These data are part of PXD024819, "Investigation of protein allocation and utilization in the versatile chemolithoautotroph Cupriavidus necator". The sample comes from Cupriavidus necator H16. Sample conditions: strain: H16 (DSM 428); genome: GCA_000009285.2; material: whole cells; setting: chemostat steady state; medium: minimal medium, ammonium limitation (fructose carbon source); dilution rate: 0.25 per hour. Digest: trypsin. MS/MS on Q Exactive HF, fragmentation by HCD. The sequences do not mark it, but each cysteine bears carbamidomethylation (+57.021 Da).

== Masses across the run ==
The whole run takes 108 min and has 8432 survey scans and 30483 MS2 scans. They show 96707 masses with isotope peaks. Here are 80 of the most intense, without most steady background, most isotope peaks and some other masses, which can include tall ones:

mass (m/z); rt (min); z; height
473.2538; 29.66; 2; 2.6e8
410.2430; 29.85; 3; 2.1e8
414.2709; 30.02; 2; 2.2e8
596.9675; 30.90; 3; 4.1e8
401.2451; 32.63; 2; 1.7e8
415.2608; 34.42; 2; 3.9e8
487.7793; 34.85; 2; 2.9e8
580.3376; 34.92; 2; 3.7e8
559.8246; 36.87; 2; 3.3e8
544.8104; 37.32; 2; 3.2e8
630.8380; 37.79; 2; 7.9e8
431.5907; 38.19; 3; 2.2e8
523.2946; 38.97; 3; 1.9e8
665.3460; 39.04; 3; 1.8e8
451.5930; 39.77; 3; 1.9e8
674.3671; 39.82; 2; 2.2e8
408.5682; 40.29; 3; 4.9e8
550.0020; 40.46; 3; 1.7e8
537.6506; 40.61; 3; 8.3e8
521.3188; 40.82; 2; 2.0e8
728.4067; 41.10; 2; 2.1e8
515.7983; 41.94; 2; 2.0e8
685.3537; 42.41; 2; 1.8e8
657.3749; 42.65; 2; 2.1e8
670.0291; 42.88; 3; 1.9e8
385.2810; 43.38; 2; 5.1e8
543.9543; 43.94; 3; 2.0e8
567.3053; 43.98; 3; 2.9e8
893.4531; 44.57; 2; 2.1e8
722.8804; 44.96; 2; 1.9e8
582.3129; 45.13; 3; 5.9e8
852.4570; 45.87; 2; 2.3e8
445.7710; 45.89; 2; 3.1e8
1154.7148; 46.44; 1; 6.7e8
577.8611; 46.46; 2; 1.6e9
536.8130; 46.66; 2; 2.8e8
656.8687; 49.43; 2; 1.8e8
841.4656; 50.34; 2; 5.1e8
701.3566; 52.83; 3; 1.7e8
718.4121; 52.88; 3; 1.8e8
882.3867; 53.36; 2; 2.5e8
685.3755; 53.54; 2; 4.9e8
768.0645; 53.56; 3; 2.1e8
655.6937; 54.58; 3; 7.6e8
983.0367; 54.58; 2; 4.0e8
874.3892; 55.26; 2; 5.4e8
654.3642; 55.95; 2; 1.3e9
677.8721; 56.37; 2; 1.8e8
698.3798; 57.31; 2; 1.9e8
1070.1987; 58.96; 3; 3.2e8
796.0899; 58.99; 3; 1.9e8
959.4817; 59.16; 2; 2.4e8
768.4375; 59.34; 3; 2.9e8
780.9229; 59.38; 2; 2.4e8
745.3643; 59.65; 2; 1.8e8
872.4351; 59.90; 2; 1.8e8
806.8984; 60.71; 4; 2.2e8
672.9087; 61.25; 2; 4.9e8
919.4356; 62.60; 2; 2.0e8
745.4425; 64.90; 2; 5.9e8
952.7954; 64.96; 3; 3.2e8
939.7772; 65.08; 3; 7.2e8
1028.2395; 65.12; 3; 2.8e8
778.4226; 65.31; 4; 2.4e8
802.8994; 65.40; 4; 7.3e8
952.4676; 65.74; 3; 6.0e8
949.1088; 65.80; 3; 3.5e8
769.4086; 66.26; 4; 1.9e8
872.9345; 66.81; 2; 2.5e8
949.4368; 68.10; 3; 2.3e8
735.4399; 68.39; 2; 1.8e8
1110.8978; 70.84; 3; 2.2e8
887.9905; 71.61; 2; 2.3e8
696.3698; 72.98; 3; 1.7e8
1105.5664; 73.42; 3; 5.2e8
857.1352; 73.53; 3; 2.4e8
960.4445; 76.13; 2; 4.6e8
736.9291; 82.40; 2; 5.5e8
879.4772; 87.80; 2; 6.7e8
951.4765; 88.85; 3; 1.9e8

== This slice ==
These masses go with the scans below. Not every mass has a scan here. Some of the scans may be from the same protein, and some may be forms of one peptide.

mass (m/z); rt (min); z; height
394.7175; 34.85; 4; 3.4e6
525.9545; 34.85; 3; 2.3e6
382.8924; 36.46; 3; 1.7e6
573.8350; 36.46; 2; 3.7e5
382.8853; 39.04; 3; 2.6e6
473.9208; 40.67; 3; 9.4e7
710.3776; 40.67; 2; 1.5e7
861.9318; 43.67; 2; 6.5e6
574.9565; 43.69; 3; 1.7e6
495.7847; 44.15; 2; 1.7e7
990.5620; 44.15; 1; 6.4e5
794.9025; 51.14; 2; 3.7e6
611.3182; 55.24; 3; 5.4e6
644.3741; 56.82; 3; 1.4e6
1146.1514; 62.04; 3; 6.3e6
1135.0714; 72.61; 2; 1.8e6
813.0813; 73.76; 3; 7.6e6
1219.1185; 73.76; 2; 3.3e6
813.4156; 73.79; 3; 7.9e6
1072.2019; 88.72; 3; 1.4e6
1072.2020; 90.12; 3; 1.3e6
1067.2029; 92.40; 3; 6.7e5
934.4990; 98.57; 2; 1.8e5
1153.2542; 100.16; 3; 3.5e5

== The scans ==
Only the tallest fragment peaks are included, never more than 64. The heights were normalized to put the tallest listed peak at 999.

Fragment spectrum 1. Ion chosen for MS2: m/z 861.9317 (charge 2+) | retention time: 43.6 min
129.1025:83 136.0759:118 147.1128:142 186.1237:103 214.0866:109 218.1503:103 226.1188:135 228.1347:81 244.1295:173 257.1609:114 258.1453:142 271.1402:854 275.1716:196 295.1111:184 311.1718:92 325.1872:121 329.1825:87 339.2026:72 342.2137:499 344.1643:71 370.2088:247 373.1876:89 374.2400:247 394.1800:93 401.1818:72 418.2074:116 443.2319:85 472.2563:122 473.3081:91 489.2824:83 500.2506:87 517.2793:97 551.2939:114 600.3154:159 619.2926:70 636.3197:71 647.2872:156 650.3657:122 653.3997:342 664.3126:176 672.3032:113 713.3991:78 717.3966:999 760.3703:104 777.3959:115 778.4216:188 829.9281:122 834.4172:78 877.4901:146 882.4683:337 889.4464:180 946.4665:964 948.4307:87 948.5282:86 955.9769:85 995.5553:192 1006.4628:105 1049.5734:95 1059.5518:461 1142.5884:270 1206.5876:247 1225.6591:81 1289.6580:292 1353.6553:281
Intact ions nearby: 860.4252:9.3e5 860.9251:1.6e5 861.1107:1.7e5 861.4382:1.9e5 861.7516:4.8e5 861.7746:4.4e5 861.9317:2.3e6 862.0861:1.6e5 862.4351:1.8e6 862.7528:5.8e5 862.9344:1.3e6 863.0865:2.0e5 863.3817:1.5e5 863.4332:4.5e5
Best match: VGNVFM(+15.99)IGGDPM(+15.99)VVQK
Certainty: firm, 99%
Runners-up: -
Protein: Elongation factor P (efp, Q0K8N9)
Peak identities: {"y1": 147.1128, "y2": 275.1716, "y3": 374.2400, "y4": 473.3081, "y6": 717.3966, "y8": 889.4464, "y9": 946.4665, "y10": 1059.5518, "y11": 1206.5876, "y12": 1353.6553, "b3": 271.1402, "b4": 370.2088, "b5": 517.2793, "b6": 664.3126, "b7": 777.3959, "b8": 834.4172, "b10": 1006.4628, "y2-H2O": 257.1609, "y2-NH3": 258.1453, "y6-CH4SO": 653.3997, "y9-CH4SO": 882.4683, "y10-CH4SO": 995.5553, "y11-CH4SO": 1142.5884, "y12-CH4SO": 1289.6580, "b5-NH3": 500.2506, "b6-CH4SO": 600.3154, "b6-NH3": 647.2872, "b7-CH4SO": 713.3991, "b7-NH3": 760.3703, "a2": 129.1025, "a4": 342.2137, "a5": 489.2824, "a6": 636.3197, "parent-CH4SO++": 829.9281, "VQ internal": 228.1347, "FM(+15.99) internal": 295.1111, "PM(+15.99)V internal": 344.1643, "VFM(+15.99) internal": 394.1800, "GNVF internal": 418.2074, "PM(+15.99)VV internal": 443.2319}

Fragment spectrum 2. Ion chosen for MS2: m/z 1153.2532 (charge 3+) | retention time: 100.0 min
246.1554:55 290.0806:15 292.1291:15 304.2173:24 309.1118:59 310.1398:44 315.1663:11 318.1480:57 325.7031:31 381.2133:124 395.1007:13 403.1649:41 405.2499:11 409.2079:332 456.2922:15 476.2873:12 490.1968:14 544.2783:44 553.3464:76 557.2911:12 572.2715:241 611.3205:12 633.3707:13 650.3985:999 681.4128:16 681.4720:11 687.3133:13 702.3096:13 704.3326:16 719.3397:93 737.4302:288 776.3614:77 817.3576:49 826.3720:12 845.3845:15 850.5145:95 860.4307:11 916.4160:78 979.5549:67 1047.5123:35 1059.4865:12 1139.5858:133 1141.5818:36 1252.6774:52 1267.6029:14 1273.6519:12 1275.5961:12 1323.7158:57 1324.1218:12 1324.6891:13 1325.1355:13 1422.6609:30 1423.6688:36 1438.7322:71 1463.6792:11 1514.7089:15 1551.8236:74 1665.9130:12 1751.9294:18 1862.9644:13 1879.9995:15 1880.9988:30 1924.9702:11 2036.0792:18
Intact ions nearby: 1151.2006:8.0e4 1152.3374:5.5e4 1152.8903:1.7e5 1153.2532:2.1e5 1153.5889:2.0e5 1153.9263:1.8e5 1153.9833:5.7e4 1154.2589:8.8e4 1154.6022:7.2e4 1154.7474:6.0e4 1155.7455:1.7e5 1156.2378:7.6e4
Best match: (-17.03)-QTPVYFGSAINNFGVQSLLDALCELSPPPLAR
Certainty: firm, 99%
Runners-up: -
Protein: Peptide chain release factor 3 (prfC, Q0JY21)
Peak identities: {"y2": 246.1554, "y4": 456.2922, "y5": 553.3464, "y6": 650.3985, "y6++": 325.7031, "y7": 737.4302, "y8": 850.5145, "y9": 979.5549, "y10": 1139.5858, "y11": 1252.6774, "y12": 1323.7158, "y13": 1438.7322, "y14": 1551.8236, "y16": 1751.9294, "y17": 1879.9995, "y19": 2036.0792, "b3": 310.1398, "b4": 409.2079, "b5": 572.2715, "b6": 719.3397, "b7": 776.3614, "b10": 1047.5123, "b12": 1275.5961, "b13": 1422.6609, "y6-NH3": 633.3707, "y17-NH3": 1862.9644, "b3-H2O": 292.1291, "b6-NH3": 702.3096, "b8-H2O": 845.3845, "b9-H2O": 916.4160, "a4": 381.2133, "a5": 544.2783, "CE internal": 290.0806, "VQS internal": 315.1663, "LCE internal": 403.1649, "PPPL internal": 405.2499, "PPPLA internal": 476.2873, "CELS internal": 490.1968, "b13 M+1": 1423.6688, "y17 M+1": 1880.9988}

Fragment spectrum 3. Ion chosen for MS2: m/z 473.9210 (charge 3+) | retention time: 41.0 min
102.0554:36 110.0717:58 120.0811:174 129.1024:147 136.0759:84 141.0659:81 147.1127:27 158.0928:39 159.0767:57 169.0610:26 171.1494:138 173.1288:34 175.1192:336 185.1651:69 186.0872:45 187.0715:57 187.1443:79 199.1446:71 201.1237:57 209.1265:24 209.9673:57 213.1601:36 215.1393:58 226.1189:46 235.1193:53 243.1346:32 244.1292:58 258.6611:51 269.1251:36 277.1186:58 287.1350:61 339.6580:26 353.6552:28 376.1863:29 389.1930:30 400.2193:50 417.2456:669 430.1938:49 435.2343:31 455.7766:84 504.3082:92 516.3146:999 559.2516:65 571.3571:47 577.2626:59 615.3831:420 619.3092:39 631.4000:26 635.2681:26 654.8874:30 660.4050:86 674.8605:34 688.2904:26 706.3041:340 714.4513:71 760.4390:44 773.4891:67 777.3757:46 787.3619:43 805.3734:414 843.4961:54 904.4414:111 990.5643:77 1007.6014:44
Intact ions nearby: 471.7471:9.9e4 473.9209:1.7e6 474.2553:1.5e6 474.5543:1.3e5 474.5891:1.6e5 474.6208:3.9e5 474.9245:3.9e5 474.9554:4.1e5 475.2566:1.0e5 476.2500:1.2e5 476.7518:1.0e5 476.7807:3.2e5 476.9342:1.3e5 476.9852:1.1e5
Best match: ADDKFEVVVLER
Certainty: firm, 99%
Runners-up: -
Protein: Elongation factor P (efp, Q0K8N9)
Peak identities: {"y1": 175.1192, "y3": 417.2456, "y3++": 209.1265, "y4": 516.3146, "y4++": 258.6611, "y5": 615.3831, "y6": 714.4513, "y7": 843.4961, "y8": 990.5643, "y11++": 674.8605, "b2": 187.0715, "b4": 430.1938, "b5": 577.2626, "b6": 706.3041, "b6++": 353.6552, "b7": 805.3734, "b8": 904.4414, "y1-NH3": 158.0928, "y2-NH3": 287.1350, "y3-NH3": 400.2193, "b2-H2O": 169.0610, "b5-H2O": 559.2516, "b6-H2O": 688.2904, "b7-H2O": 787.3619, "a2": 159.0767, "a7": 777.3757, "VV-CO internal": 171.1494, "VL-CO internal": 185.1651, "VV internal": 199.1446, "VL internal": 213.1601, "LE-CO internal": 215.1393, "LE internal": 243.1346, "DK internal": 244.1292, "FE internal": 277.1186, "FEV internal": 376.1863, "Imm-E": 102.0554, "Imm-F": 120.0811}

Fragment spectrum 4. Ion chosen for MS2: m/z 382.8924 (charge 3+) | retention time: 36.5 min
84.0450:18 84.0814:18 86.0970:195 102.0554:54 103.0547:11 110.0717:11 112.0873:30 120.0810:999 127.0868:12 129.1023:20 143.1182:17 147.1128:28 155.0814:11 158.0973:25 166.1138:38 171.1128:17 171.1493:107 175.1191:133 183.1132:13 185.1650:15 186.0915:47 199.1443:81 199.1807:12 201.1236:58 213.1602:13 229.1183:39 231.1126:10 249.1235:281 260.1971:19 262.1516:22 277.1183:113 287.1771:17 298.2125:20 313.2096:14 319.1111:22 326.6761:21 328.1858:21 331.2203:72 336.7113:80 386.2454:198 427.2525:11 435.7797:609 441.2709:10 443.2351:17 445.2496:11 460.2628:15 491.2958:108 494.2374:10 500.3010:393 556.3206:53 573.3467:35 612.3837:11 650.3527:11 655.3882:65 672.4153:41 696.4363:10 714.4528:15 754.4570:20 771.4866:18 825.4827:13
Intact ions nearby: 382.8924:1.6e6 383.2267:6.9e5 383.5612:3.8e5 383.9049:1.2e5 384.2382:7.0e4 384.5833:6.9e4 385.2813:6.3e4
Best match: FEVVVLERR
Certainty: firm, 99%
Runners-up: -
Protein: Elongation factor P (efp, Q0K8N9)
Peak identities: {"y1": 175.1191, "y2": 331.2203, "y2++": 166.1138, "y3": 460.2628, "y4": 573.3467, "y4++": 287.1771, "y5": 672.4153, "y5++": 336.7113, "y6": 771.4866, "y6++": 386.2454, "y7++": 435.7797, "y8++": 500.3010, "b2": 277.1183, "y2-H2O": 313.2096, "y3-NH3": 443.2351, "y5-NH3": 655.3882, "y6-NH3": 754.4570, "y8-H2O++": 491.2958, "a2": 249.1235, "VV-CO internal": 171.1493, "VL-CO internal": 185.1650, "VV internal": 199.1443, "EV-CO internal": 201.1236, "VL internal": 213.1602, "EV internal": 229.1183, "VVV internal": 298.2125, "EVV internal": 328.1858, "EVVV internal": 427.2525, "VVLE internal": 441.2709, "Imm-E-H2O": 84.0450, "Imm-L/I": 86.0970, "Imm-E": 102.0554, "Imm-R-NH3": 112.0873, "Imm-F": 120.0810}

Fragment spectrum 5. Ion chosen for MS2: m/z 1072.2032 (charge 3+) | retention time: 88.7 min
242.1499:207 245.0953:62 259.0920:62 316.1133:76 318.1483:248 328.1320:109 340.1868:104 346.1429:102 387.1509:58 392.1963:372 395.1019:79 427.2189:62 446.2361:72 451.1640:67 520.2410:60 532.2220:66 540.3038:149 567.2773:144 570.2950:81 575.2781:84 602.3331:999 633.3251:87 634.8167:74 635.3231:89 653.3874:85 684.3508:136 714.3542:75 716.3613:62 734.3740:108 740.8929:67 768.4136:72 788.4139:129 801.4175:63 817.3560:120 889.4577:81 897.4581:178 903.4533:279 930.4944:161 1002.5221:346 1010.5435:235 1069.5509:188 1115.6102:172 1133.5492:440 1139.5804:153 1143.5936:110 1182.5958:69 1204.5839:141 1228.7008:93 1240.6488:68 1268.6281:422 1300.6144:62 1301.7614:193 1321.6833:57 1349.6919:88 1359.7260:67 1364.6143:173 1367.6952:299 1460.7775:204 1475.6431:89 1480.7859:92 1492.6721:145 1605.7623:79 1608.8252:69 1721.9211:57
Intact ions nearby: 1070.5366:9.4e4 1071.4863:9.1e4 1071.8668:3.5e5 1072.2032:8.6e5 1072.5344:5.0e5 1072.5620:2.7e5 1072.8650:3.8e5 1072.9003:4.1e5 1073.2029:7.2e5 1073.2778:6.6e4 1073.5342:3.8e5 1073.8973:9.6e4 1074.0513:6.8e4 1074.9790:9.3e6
Best match: SPIELLDEIEEVLQIQCAPM(+15.99)TWPIGMGK with an M+1 precursor
Certainty: good, 95%
Runners-up: -
Protein: Peptide chain release factor 3 (prfC, Q0JY21)
Peak identities: {"y4": 392.1963, "y6": 602.3331, "y7": 788.4139, "y8": 889.4577, "y10": 1133.5492, "y10++": 567.2773, "y11": 1204.5839, "y12": 1364.6143, "y13": 1492.6721, "y14": 1605.7623, "b4": 427.2189, "b5": 540.3038, "b6": 653.3874, "b7": 768.4136, "b8": 897.4581, "b9": 1010.5435, "b10": 1139.5804, "b11": 1268.6281, "b12": 1367.6952, "b13": 1480.7859, "b14": 1608.8252, "b15": 1721.9211, "y3-NH3": 318.1483, "y10-CH4SO": 1069.5509, "y12-CH4SO": 1300.6144, "y13-NH3": 1475.6431, "b12-H2O": 1349.6919, "LQ internal": 242.1499, "PM(+15.99) internal": 245.0953, "EE internal": 259.0920, "PM(+15.99)T-H2O internal": 328.1320, "PIE internal": 340.1868, "PM(+15.99)T internal": 346.1429, "PM(+15.99)TW internal": 532.2220}

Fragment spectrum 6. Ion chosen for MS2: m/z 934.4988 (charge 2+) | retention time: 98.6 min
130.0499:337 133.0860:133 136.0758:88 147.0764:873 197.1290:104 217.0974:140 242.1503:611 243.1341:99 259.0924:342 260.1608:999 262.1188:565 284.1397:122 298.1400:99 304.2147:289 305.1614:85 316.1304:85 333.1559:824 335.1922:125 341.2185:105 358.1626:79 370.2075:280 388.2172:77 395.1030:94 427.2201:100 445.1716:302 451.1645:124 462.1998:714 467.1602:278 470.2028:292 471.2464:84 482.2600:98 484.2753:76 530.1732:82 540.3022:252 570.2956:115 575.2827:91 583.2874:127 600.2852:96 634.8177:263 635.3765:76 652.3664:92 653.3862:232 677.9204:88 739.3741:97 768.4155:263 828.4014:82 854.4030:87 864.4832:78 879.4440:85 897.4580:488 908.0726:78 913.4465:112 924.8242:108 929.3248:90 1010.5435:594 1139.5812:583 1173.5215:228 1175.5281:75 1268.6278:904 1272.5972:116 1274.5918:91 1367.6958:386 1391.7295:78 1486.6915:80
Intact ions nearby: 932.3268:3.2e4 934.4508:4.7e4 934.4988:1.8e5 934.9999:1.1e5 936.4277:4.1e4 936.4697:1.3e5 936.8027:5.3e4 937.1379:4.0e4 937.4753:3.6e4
Best match: SPIELLDEIEEVLQIQ
Certainty: firm, 99%
Runners-up: -
Protein: Peptide chain release factor 3 (prfC, Q0JY21)
Peak identities: {"y1": 147.0764, "y2": 260.1608, "y3": 388.2172, "b4": 427.2201, "b5": 540.3022, "b6": 653.3862, "b7": 768.4155, "b8": 897.4580, "b9": 1010.5435, "b10": 1139.5812, "b11": 1268.6278, "b12": 1367.6958, "y1-NH3": 130.0499, "y2-H2O": 242.1503, "y2-NH3": 243.1341, "y3-H2O": 370.2075, "y4-NH3": 484.2753, "b6-H2O": 635.3765, "b8-H2O": 879.4440, "EE internal": 259.0924, "VLQ internal": 341.2185, "LDE internal": 358.1626, "ELLD internal": 471.2464}

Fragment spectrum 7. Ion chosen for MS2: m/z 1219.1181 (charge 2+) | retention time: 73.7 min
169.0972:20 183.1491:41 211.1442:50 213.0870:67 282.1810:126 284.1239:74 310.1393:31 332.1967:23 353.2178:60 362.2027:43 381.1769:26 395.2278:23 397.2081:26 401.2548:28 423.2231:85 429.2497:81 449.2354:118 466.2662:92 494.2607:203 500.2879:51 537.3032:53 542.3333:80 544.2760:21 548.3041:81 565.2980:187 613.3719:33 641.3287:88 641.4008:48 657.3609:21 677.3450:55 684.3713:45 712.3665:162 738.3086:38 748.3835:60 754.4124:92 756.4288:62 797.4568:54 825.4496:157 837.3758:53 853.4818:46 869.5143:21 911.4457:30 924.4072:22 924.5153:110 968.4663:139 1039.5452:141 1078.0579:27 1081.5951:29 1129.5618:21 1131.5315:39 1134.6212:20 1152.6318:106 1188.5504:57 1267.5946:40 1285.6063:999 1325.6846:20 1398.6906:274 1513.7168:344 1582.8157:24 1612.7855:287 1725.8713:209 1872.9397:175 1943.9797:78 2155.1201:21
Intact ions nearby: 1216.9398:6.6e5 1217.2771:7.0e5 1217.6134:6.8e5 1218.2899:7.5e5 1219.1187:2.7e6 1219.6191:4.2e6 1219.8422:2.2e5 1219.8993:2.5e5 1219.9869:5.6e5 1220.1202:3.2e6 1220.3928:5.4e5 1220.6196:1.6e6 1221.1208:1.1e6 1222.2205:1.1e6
Best match: APDPLAFLVDLPGYGYAEVSGSAK
Certainty: firm, 99%
Runners-up: -
Protein: Probable GTP-binding protein EngB (engB, Q0K651)
Peak identities: {"y4": 362.2027, "y5": 449.2354, "y6": 548.3041, "y7": 677.3450, "y8": 748.3835, "y9": 911.4457, "y10": 968.4663, "y11": 1131.5315, "y12": 1188.5504, "y13": 1285.6063, "y14": 1398.6906, "y15": 1513.7168, "y16": 1612.7855, "y17": 1725.8713, "y18": 1872.9397, "y19": 1943.9797, "b2": 169.0972, "b3": 284.1239, "b4": 381.1769, "b5": 494.2607, "b6": 565.2980, "b7": 712.3665, "b8": 825.4496, "b9": 924.5153, "b10": 1039.5452, "b11": 1152.6318, "y13-H2O": 1267.5946, "b11-H2O": 1134.6212, "a5": 466.2662, "a6": 537.3032, "a7": 684.3713, "a8": 797.4568, "PL-CO internal": 183.1491, "PL internal": 211.1442, "PD internal": 213.0870, "PLA internal": 282.1810, "PDP internal": 310.1393, "LAF internal": 332.1967, "DPLA internal": 397.2081, "PDPL internal": 423.2231, "PLAF internal": 429.2497, "PLAFL internal": 542.3333, "PDPLAF internal": 641.3287, "PLAFLV internal": 641.4008}

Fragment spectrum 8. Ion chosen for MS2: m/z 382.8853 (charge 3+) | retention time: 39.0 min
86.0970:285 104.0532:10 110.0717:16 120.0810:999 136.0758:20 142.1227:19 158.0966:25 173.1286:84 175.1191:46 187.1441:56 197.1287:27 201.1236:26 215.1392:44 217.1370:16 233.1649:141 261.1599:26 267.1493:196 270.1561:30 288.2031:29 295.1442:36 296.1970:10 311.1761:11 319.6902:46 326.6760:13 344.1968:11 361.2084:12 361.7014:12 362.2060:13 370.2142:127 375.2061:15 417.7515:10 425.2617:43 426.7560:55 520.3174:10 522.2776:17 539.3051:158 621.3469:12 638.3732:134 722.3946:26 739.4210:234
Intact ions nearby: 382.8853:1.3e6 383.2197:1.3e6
Best match: FFITVNHLR
Certainty: firm, 99%
Runners-up: -
Protein: Probable GTP-binding protein EngB (engB, Q0K651)
Peak identities: {"y1": 175.1191, "y2": 288.2031, "y3": 425.2617, "y4": 539.3051, "y4++": 270.1561, "y5": 638.3732, "y5++": 319.6902, "y6": 739.4210, "y6++": 370.2142, "y7++": 426.7560, "b2": 295.1442, "b6": 722.3946, "y4-NH3": 522.2776, "y5-NH3": 621.3469, "y5-NH3++": 311.1761, "y6-H2O++": 361.2084, "y6-NH3++": 361.7014, "y7-H2O++": 417.7515, "a2": 267.1493, "TV-CO internal": 173.1286, "IT-CO internal": 187.1441, "IT-H2O internal": 197.1287, "TV internal": 201.1236, "IT internal": 215.1392, "FI-CO internal": 233.1649, "FI internal": 261.1599, "FIT-H2O internal": 344.1968, "FIT internal": 362.2060, "Imm-L/I": 86.0970, "Imm-H": 110.0717, "Imm-F": 120.0810}

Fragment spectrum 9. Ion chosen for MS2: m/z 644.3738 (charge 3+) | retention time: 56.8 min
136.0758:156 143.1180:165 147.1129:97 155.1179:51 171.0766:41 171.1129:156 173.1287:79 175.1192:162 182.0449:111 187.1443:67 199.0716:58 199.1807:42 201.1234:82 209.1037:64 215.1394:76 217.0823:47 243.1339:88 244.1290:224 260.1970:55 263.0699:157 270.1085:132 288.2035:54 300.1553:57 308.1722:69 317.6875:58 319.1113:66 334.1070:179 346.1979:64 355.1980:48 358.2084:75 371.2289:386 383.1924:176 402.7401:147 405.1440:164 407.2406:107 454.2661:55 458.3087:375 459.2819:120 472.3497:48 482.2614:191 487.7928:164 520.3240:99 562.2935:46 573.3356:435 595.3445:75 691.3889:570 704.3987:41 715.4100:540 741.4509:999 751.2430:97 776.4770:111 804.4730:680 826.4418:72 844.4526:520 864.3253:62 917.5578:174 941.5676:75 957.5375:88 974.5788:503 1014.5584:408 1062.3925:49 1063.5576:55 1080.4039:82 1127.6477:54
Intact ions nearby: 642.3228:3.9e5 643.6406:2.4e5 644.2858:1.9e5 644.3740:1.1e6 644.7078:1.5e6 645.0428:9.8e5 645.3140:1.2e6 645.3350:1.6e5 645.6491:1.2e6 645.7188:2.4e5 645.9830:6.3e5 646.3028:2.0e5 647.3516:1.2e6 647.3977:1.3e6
Best match: HAVVIGGGLLGLEAAN(+0.98)GLLR
Certainty: firm, 99%
Runners-up: -
Protein: Flavoprotein FAD oxidoreductase (H16_B0777, Q0K355)
Peak identities: {"y1": 175.1192, "y2": 288.2035, "y4": 458.3087, "y5": 573.3356, "y7": 715.4100, "y7++": 358.2084, "y8": 844.4526, "y9": 957.5375, "y10": 1014.5584, "y11": 1127.6477, "b2": 209.1037, "b3": 308.1722, "b4": 407.2406, "b5": 520.3240, "b7++": 317.6875, "b8": 691.3889, "b8++": 346.1979, "b9": 804.4730, "b9++": 402.7401, "b10": 917.5578, "b10++": 459.2819, "b11": 974.5788, "b11++": 487.7928, "y8-H2O": 826.4418, "a9": 776.4770, "AV-CO internal": 143.1180, "AV internal": 171.1129, "LE-CO internal": 215.1394, "LE internal": 243.1339, "GLE internal": 300.1553}

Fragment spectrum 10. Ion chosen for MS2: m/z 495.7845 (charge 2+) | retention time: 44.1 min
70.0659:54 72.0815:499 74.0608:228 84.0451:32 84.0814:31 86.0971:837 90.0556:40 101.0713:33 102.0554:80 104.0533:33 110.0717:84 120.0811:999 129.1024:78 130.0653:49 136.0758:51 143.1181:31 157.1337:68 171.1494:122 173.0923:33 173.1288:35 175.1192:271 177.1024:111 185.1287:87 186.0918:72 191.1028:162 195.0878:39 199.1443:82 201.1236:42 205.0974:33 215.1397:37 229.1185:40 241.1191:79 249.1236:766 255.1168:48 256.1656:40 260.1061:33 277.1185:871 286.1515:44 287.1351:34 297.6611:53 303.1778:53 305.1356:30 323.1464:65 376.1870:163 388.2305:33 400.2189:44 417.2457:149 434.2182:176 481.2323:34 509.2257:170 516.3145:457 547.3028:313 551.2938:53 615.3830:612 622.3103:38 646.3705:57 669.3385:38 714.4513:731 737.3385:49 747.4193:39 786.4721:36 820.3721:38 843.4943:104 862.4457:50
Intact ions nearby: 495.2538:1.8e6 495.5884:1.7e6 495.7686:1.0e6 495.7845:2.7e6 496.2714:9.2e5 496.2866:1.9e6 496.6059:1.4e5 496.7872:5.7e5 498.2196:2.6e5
Relative to scan 4, this peptide measures about 156.10 Da lighter. Shared peaks include scan 4's b2 and y1. Shifted by that mass: scan 4's y4 to 417.2457 (y3 here), y5 to 516.3145 (y4 here), y6 to 615.3830 (y5 here).
Best match: FEVVVLER
Certainty: firm, 99%
Runners-up: -
Protein: Elongation factor P (efp, Q0K8N9)
Peak identities: {"y1": 175.1192, "y3": 417.2457, "y4": 516.3145, "y5": 615.3830, "y6": 714.4513, "y7": 843.4943, "b2": 277.1185, "b3": 376.1870, "y2-H2O": 286.1515, "y2-NH3": 287.1351, "y3-NH3": 400.2189, "a2": 249.1236, "VV-CO internal": 171.1494, "VV internal": 199.1443, "EV-CO internal": 201.1236, "EV internal": 229.1185, "Imm-V": 72.0815, "Imm-E-H2O": 84.0451, "Imm-L/I": 86.0971, "Imm-E": 102.0554, "Imm-F": 120.0811}

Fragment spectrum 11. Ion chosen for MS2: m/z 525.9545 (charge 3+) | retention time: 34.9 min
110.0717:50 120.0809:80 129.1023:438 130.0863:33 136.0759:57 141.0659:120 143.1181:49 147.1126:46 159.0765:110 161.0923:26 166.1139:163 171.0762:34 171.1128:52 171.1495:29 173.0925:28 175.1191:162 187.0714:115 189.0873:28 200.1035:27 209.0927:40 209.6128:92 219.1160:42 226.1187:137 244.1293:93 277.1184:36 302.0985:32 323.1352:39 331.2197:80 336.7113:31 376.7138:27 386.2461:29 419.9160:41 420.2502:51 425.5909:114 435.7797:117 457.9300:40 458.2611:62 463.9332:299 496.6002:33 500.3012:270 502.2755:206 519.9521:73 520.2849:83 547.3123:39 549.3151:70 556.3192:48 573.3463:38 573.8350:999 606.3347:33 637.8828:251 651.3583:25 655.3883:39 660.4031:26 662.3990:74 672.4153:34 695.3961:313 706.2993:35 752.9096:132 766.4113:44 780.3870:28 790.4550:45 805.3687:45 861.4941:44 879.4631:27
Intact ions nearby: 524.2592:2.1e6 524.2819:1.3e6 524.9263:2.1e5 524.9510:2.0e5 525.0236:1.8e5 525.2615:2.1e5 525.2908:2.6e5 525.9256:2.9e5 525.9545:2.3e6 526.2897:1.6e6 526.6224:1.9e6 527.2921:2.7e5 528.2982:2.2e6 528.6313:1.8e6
Relative to scan 3, the neutral mass is about 156.10 Da heavier. The peaks in common include scan 3's b2, b6, b7 and y1. Moved by the same mass, divided by the ion's charge: scan 3's y3 to 573.3463 (y4 here), y4 to 672.4153 (y5 here), y4++ to 336.7113 (y5++ here), y11++ to 752.9096 (y12++ here).
Best match: ADDKFEVVVLERR
Certainty: firm, 99%
Runners-up: -
Protein: Elongation factor P (efp, Q0K8N9)
Peak identities: {"y1": 175.1191, "y2": 331.2197, "y2++": 166.1139, "y4": 573.3463, "y5": 672.4153, "y5++": 336.7113, "y6++": 386.2461, "y7++": 435.7797, "y8++": 500.3012, "y9++": 573.8350, "y10++": 637.8828, "y10+++": 425.5909, "y11++": 695.3961, "y11+++": 463.9332, "y12++": 752.9096, "y12+++": 502.2755, "b2": 187.0714, "b3": 302.0985, "b6": 706.2993, "b7": 805.3687, "y4-NH3": 556.3192, "y5-NH3": 655.3883, "a2": 159.0765, "parent-H2O+++": 519.9521, "DK internal": 244.1293, "FE internal": 277.1184, "Imm-F": 120.0809, "parent-H2O+++ M+1": 520.2849}

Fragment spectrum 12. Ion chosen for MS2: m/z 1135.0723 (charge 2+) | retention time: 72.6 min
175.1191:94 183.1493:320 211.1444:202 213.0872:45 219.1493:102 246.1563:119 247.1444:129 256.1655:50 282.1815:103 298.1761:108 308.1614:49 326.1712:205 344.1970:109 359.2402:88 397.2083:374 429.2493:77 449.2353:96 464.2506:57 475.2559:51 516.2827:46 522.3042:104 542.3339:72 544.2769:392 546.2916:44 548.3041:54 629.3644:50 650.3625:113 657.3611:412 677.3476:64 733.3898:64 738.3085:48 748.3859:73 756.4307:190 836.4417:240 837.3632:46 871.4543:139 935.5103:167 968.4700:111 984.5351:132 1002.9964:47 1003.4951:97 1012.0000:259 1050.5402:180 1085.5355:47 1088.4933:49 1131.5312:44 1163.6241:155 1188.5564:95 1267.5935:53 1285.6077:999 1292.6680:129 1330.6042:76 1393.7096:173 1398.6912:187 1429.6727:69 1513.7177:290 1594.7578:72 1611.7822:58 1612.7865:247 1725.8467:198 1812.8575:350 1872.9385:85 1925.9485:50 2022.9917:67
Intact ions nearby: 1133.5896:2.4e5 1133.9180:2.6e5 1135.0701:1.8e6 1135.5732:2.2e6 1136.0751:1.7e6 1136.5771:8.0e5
Against scan 7, this peptide measures about 168.09 Da lighter. Shared peaks include scan 7's y10, y11, y12, y13, y14, y15, y16 and y18. Shifted by that mass: scan 7's b4 to 213.0872 (b2 here), b5 to 326.1712 (b3 here), b6 to 397.2083 (b4 here), b7 to 544.2769 (b5 here), b8 to 657.3611 (b6 here).
Best match: DPLAFLVDLPGYGYAEVSGSAK
Certainty: firm, 99%
Runners-up: -
Protein: Probable GTP-binding protein EngB (engB, Q0K651)
Peak identities: {"y5": 449.2353, "y6": 548.3041, "y7": 677.3476, "y8": 748.3859, "y10": 968.4700, "y11": 1131.5312, "y12": 1188.5564, "y13": 1285.6077, "y14": 1398.6912, "y15": 1513.7177, "y16": 1612.7865, "y18": 1872.9385, "b2": 213.0872, "b3": 326.1712, "b4": 397.2083, "b5": 544.2769, "b6": 657.3611, "b7": 756.4307, "b8": 871.4543, "b9": 984.5351, "y4-H2O": 344.1970, "y13-H2O": 1267.5935, "y19-H2O": 1925.9485, "b3-H2O": 308.1614, "a3": 298.1761, "a5": 516.2827, "a6": 629.3644, "PL-CO internal": 183.1493, "PL internal": 211.1444, "PLA internal": 282.1815, "PLAF internal": 429.2493, "FLVD internal": 475.2559, "PLAFL internal": 542.3339}

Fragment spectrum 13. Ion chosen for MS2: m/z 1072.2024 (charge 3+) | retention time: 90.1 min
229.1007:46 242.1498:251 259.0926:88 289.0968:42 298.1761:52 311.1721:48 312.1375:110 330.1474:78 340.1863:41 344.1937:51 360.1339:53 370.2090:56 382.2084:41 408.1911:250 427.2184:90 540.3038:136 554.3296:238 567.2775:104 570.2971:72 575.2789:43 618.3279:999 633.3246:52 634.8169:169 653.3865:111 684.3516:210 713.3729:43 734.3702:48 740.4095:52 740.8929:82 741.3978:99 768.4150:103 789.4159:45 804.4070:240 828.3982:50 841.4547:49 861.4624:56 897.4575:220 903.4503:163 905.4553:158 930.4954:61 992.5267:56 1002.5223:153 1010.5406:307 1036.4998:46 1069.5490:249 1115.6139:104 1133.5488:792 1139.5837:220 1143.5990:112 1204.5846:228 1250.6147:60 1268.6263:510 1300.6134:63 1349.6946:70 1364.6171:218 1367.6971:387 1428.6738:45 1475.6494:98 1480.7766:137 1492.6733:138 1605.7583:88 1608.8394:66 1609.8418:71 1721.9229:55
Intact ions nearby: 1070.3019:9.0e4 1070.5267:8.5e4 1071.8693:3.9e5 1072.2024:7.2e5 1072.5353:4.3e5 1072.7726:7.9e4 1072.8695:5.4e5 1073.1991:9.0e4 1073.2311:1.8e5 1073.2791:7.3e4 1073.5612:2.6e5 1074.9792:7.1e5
Best match: SPIELLDEIEEVLQIQCAPMTWPIGM(+15.99)GK with an M+1 precursor
Certainty: fair, 80%
Runners-up: PSIELLDEIEEVLQIQCAPMTWPIGM(+15.99)GK with an M+1 precursor, speculative, 20%
Protein: Peptide chain release factor 3 (prfC, Q0JY21), if the peptide is right
Peak identities for the first candidate: {"y4": 408.1911, "y6": 618.3279, "y7": 804.4070, "y8": 905.4553, "y9": 1036.4998, "y10": 1133.5488, "y10++": 567.2775, "y11": 1204.5846, "y12": 1364.6171, "y13": 1492.6733, "y14": 1605.7583, "b3": 298.1761, "b4": 427.2184, "b5": 540.3038, "b6": 653.3865, "b7": 768.4150, "b8": 897.4575, "b9": 1010.5406, "b10": 1139.5837, "b11": 1268.6263, "b12": 1367.6971, "b13": 1480.7766, "b14": 1608.8394, "b15": 1721.9229, "y4-CH4SO": 344.1937, "y6-CH4SO": 554.3296, "y7-CH4SO": 740.4095, "y8-CH4SO": 841.4547, "y10-CH4SO": 1069.5490, "y12-CH4SO": 1300.6134, "y13-CH4SO": 1428.6738, "y13-NH3": 1475.6494, "b9-H2O": 992.5267, "b11-H2O": 1250.6147, "b12-H2O": 1349.6946, "PM internal": 229.1007, "LQ internal": 242.1498, "EE internal": 259.0926, "QC internal": 289.0968, "PMT-H2O internal": 312.1375, "PMT internal": 330.1474, "PIE internal": 340.1863, "QCA internal": 360.1339, "QIQ internal": 370.2090, "b14 M+1": 1609.8418}

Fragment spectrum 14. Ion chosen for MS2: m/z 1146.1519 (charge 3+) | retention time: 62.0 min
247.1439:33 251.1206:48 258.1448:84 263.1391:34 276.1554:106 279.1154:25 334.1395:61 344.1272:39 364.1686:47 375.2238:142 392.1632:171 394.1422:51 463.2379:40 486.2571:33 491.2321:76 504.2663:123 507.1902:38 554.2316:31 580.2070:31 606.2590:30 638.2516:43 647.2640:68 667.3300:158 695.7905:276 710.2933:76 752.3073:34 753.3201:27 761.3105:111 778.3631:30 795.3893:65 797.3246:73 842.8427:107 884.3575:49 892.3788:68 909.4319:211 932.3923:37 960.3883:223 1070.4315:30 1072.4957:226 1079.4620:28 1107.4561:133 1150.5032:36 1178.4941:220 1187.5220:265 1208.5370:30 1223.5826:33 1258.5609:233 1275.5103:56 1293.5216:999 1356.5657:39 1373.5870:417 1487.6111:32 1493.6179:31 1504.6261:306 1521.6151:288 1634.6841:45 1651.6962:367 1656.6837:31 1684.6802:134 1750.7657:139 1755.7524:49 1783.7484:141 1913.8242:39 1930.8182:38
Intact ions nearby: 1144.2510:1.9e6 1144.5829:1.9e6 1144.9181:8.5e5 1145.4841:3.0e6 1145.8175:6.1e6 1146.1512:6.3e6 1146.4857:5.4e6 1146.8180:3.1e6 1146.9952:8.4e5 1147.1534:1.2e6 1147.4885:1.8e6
Best match: RECTYSYFADPMYVFMDADYNQYEVEK with an M+2 precursor
Certainty: firm, 99%
Runners-up: -
Protein: Elongation factor P (efp, Q0K8N9)
Peak identities: {"y2": 276.1554, "y3": 375.2238, "y4": 504.2663, "y5": 667.3300, "y6": 795.3893, "y7": 909.4319, "y8": 1072.4957, "y9": 1187.5220, "y10": 1258.5609, "y11": 1373.5870, "y12": 1504.6261, "y13": 1651.6962, "y14": 1750.7657, "y15": 1913.8242, "b5": 710.2933, "b6": 797.3246, "b7": 960.3883, "b8": 1107.4561, "b8++": 554.2316, "b9": 1178.4941, "b10": 1293.5216, "b10++": 647.2640, "b11++": 695.7905, "b12": 1521.6151, "b12++": 761.3105, "b13": 1684.6802, "b13++": 842.8427, "b14": 1783.7484, "b14++": 892.3788, "b15": 1930.8182, "y2-H2O": 258.1448, "y4-H2O": 486.2571, "y6-NH3": 778.3631, "y11-NH3": 1356.5657, "y12-NH3": 1487.6111, "b10-H2O": 1275.5103, "b12-H2O++": 752.3073, "a7": 932.3923, "a8": 1079.4620, "a9": 1150.5032, "a12": 1493.6179, "a13": 1656.6837, "a14": 1755.7524, "VF internal": 247.1439, "FM-CO internal": 251.1206, "YV internal": 263.1391, "FM internal": 279.1154, "FAD internal": 334.1395, "DPM internal": 344.1272, "PMY internal": 392.1632, "FMD internal": 394.1422, "PMYV internal": 491.2321, "DPMY internal": 507.1902}

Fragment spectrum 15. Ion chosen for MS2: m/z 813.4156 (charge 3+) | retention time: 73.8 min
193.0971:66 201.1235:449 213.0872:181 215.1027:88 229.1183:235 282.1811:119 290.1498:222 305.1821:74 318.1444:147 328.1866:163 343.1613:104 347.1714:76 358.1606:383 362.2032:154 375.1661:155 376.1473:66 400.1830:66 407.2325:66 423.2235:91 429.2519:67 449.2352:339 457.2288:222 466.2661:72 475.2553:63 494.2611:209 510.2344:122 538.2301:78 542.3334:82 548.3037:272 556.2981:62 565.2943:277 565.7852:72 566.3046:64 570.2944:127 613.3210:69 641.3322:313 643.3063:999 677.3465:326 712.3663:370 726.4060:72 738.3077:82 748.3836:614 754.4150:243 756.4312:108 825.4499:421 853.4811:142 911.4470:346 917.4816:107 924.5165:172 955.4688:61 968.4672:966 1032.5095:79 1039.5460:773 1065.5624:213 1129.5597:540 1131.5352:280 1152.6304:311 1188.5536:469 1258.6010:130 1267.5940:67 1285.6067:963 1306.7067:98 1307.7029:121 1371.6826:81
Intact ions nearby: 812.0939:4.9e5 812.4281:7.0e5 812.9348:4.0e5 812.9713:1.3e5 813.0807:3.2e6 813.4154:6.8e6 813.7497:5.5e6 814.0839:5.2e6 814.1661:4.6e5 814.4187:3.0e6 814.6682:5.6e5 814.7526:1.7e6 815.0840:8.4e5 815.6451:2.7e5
Best match: APDPLAFLVDLPGYGYAEVSGSAK with an M+1 precursor
Certainty: firm, 99%
Runners-up: -
Protein: Probable GTP-binding protein EngB (engB, Q0K651)
Peak identities: {"y3": 305.1821, "y4": 362.2032, "y5": 449.2352, "y6": 548.3037, "y7": 677.3465, "y8": 748.3836, "y9": 911.4470, "y10": 968.4672, "y11": 1131.5352, "y12": 1188.5536, "y13": 1285.6067, "y13++": 643.3063, "b5": 494.2611, "b6": 565.2943, "b7": 712.3663, "b8": 825.4499, "b9": 924.5165, "b10": 1039.5460, "b11": 1152.6304, "b13": 1306.7067, "y2-NH3": 201.1235, "y13-H2O": 1267.5940, "a5": 466.2661, "PD internal": 213.0872, "VD internal": 215.1027, "DL internal": 229.1183, "PLA internal": 282.1811, "PGY internal": 318.1444, "LVD internal": 328.1866, "PGYG internal": 375.1661, "PDPL internal": 423.2235, "PLAF internal": 429.2519, "FLVD internal": 475.2553, "PGYGY internal": 538.2301, "PLAFL internal": 542.3334, "PDPLAF internal": 641.3322, "b13 M+1": 1307.7029}

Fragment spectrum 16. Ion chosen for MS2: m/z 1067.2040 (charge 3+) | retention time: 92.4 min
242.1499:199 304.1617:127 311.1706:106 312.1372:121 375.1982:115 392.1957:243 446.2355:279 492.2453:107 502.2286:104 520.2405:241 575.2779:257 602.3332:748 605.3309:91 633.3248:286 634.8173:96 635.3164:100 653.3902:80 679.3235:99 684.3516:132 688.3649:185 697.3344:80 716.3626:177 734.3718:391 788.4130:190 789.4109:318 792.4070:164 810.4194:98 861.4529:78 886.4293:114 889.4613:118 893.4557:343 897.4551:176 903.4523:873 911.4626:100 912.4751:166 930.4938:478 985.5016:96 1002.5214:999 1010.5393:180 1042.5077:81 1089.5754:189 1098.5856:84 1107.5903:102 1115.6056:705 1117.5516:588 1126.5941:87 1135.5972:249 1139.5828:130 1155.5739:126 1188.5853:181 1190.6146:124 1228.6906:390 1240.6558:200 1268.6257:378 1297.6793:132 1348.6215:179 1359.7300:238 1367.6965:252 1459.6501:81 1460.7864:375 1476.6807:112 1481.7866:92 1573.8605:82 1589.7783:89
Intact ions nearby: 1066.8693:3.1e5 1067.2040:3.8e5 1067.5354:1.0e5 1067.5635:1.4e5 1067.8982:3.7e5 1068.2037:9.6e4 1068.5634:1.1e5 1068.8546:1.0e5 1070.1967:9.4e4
Best match: SPIELLDEIEEVLQIQCAPMTWPIGMGK with an M+2 precursor
Certainty: firm, 98%
Runners-up: -
Protein: Peptide chain release factor 3 (prfC, Q0JY21)
Peak identities: {"y4": 392.1957, "y6": 602.3332, "y7": 788.4130, "y8": 889.4613, "y10": 1117.5516, "y11": 1188.5853, "y12": 1348.6215, "y13": 1476.6807, "y14": 1589.7783, "b6": 653.3902, "b8": 897.4551, "b9": 1010.5393, "b10": 1139.5828, "b11": 1268.6257, "b12": 1367.6965, "y13-NH3": 1459.6501, "y7 M+1": 789.4109}

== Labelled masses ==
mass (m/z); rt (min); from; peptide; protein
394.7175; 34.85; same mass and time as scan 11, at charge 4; ADDKFEVVVLERR; efp
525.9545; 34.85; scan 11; ADDKFEVVVLERR; efp
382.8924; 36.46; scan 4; FEVVVLERR; efp
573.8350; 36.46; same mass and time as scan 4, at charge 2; FEVVVLERR; efp
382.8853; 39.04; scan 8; FFITVNHLR; engB
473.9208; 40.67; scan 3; ADDKFEVVVLER; efp
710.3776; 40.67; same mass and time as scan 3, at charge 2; ADDKFEVVVLER; efp
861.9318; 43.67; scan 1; VGNVFM(+15.99)IGGDPM(+15.99)VVQK; efp
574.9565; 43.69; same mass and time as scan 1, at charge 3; VGNVFM(+15.99)IGGDPM(+15.99)VVQK; efp
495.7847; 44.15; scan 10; FEVVVLER; efp
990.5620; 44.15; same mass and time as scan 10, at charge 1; FEVVVLER; efp
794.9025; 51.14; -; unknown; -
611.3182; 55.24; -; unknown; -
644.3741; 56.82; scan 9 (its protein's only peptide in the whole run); HAVVIGGGLLGLEAAN(+0.98)GLLR; Flavoprotein FAD oxidoreductase (Q0K355) (rests on one peptide)
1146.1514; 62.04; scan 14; RECTYSYFADPMYVFMDADYNQYEVEK with an M+2 precursor; efp
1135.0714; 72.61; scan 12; DPLAFLVDLPGYGYAEVSGSAK; engB
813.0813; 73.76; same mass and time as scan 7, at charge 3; APDPLAFLVDLPGYGYAEVSGSAK; engB
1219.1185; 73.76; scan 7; APDPLAFLVDLPGYGYAEVSGSAK; engB
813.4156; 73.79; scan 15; APDPLAFLVDLPGYGYAEVSGSAK with an M+1 precursor; engB
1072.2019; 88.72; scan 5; SPIELLDEIEEVLQIQCAPM(+15.99)TWPIGMGK with an M+1 precursor; prfC
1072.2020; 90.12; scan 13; SPIELLDEIEEVLQIQCAPMTWPIGM(+15.99)GK with an M+1 precursor (uncertain); prfC, if the peptide is right
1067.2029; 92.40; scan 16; SPIELLDEIEEVLQIQCAPMTWPIGMGK with an M+2 precursor; prfC
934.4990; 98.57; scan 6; SPIELLDEIEEVLQIQ; prfC
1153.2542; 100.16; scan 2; (-17.03)-QTPVYFGSAINNFGVQSLLDALCELSPPPLAR; prfC

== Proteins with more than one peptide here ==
- Scans 1, 3, 4, 10, 11 and 14: 6 peptides of Elongation factor P (efp, Q0K8N9). These scans cover residues 9-24 and 56-94 of its 186 residues.
- Scans 2, 5, 6 and 16: 3 peptides of Peptide chain release factor 3 (prfC, Q0JY21). These scans cover residues 157-184 and 255-286 of its 533 residues. Scan 13 may belong here too.
- Scans 7, 8, 12 and 15: 3 peptides of Probable GTP-binding protein EngB (engB, Q0K651). These scans cover residues 9-17 and 73-96 of its 233 residues.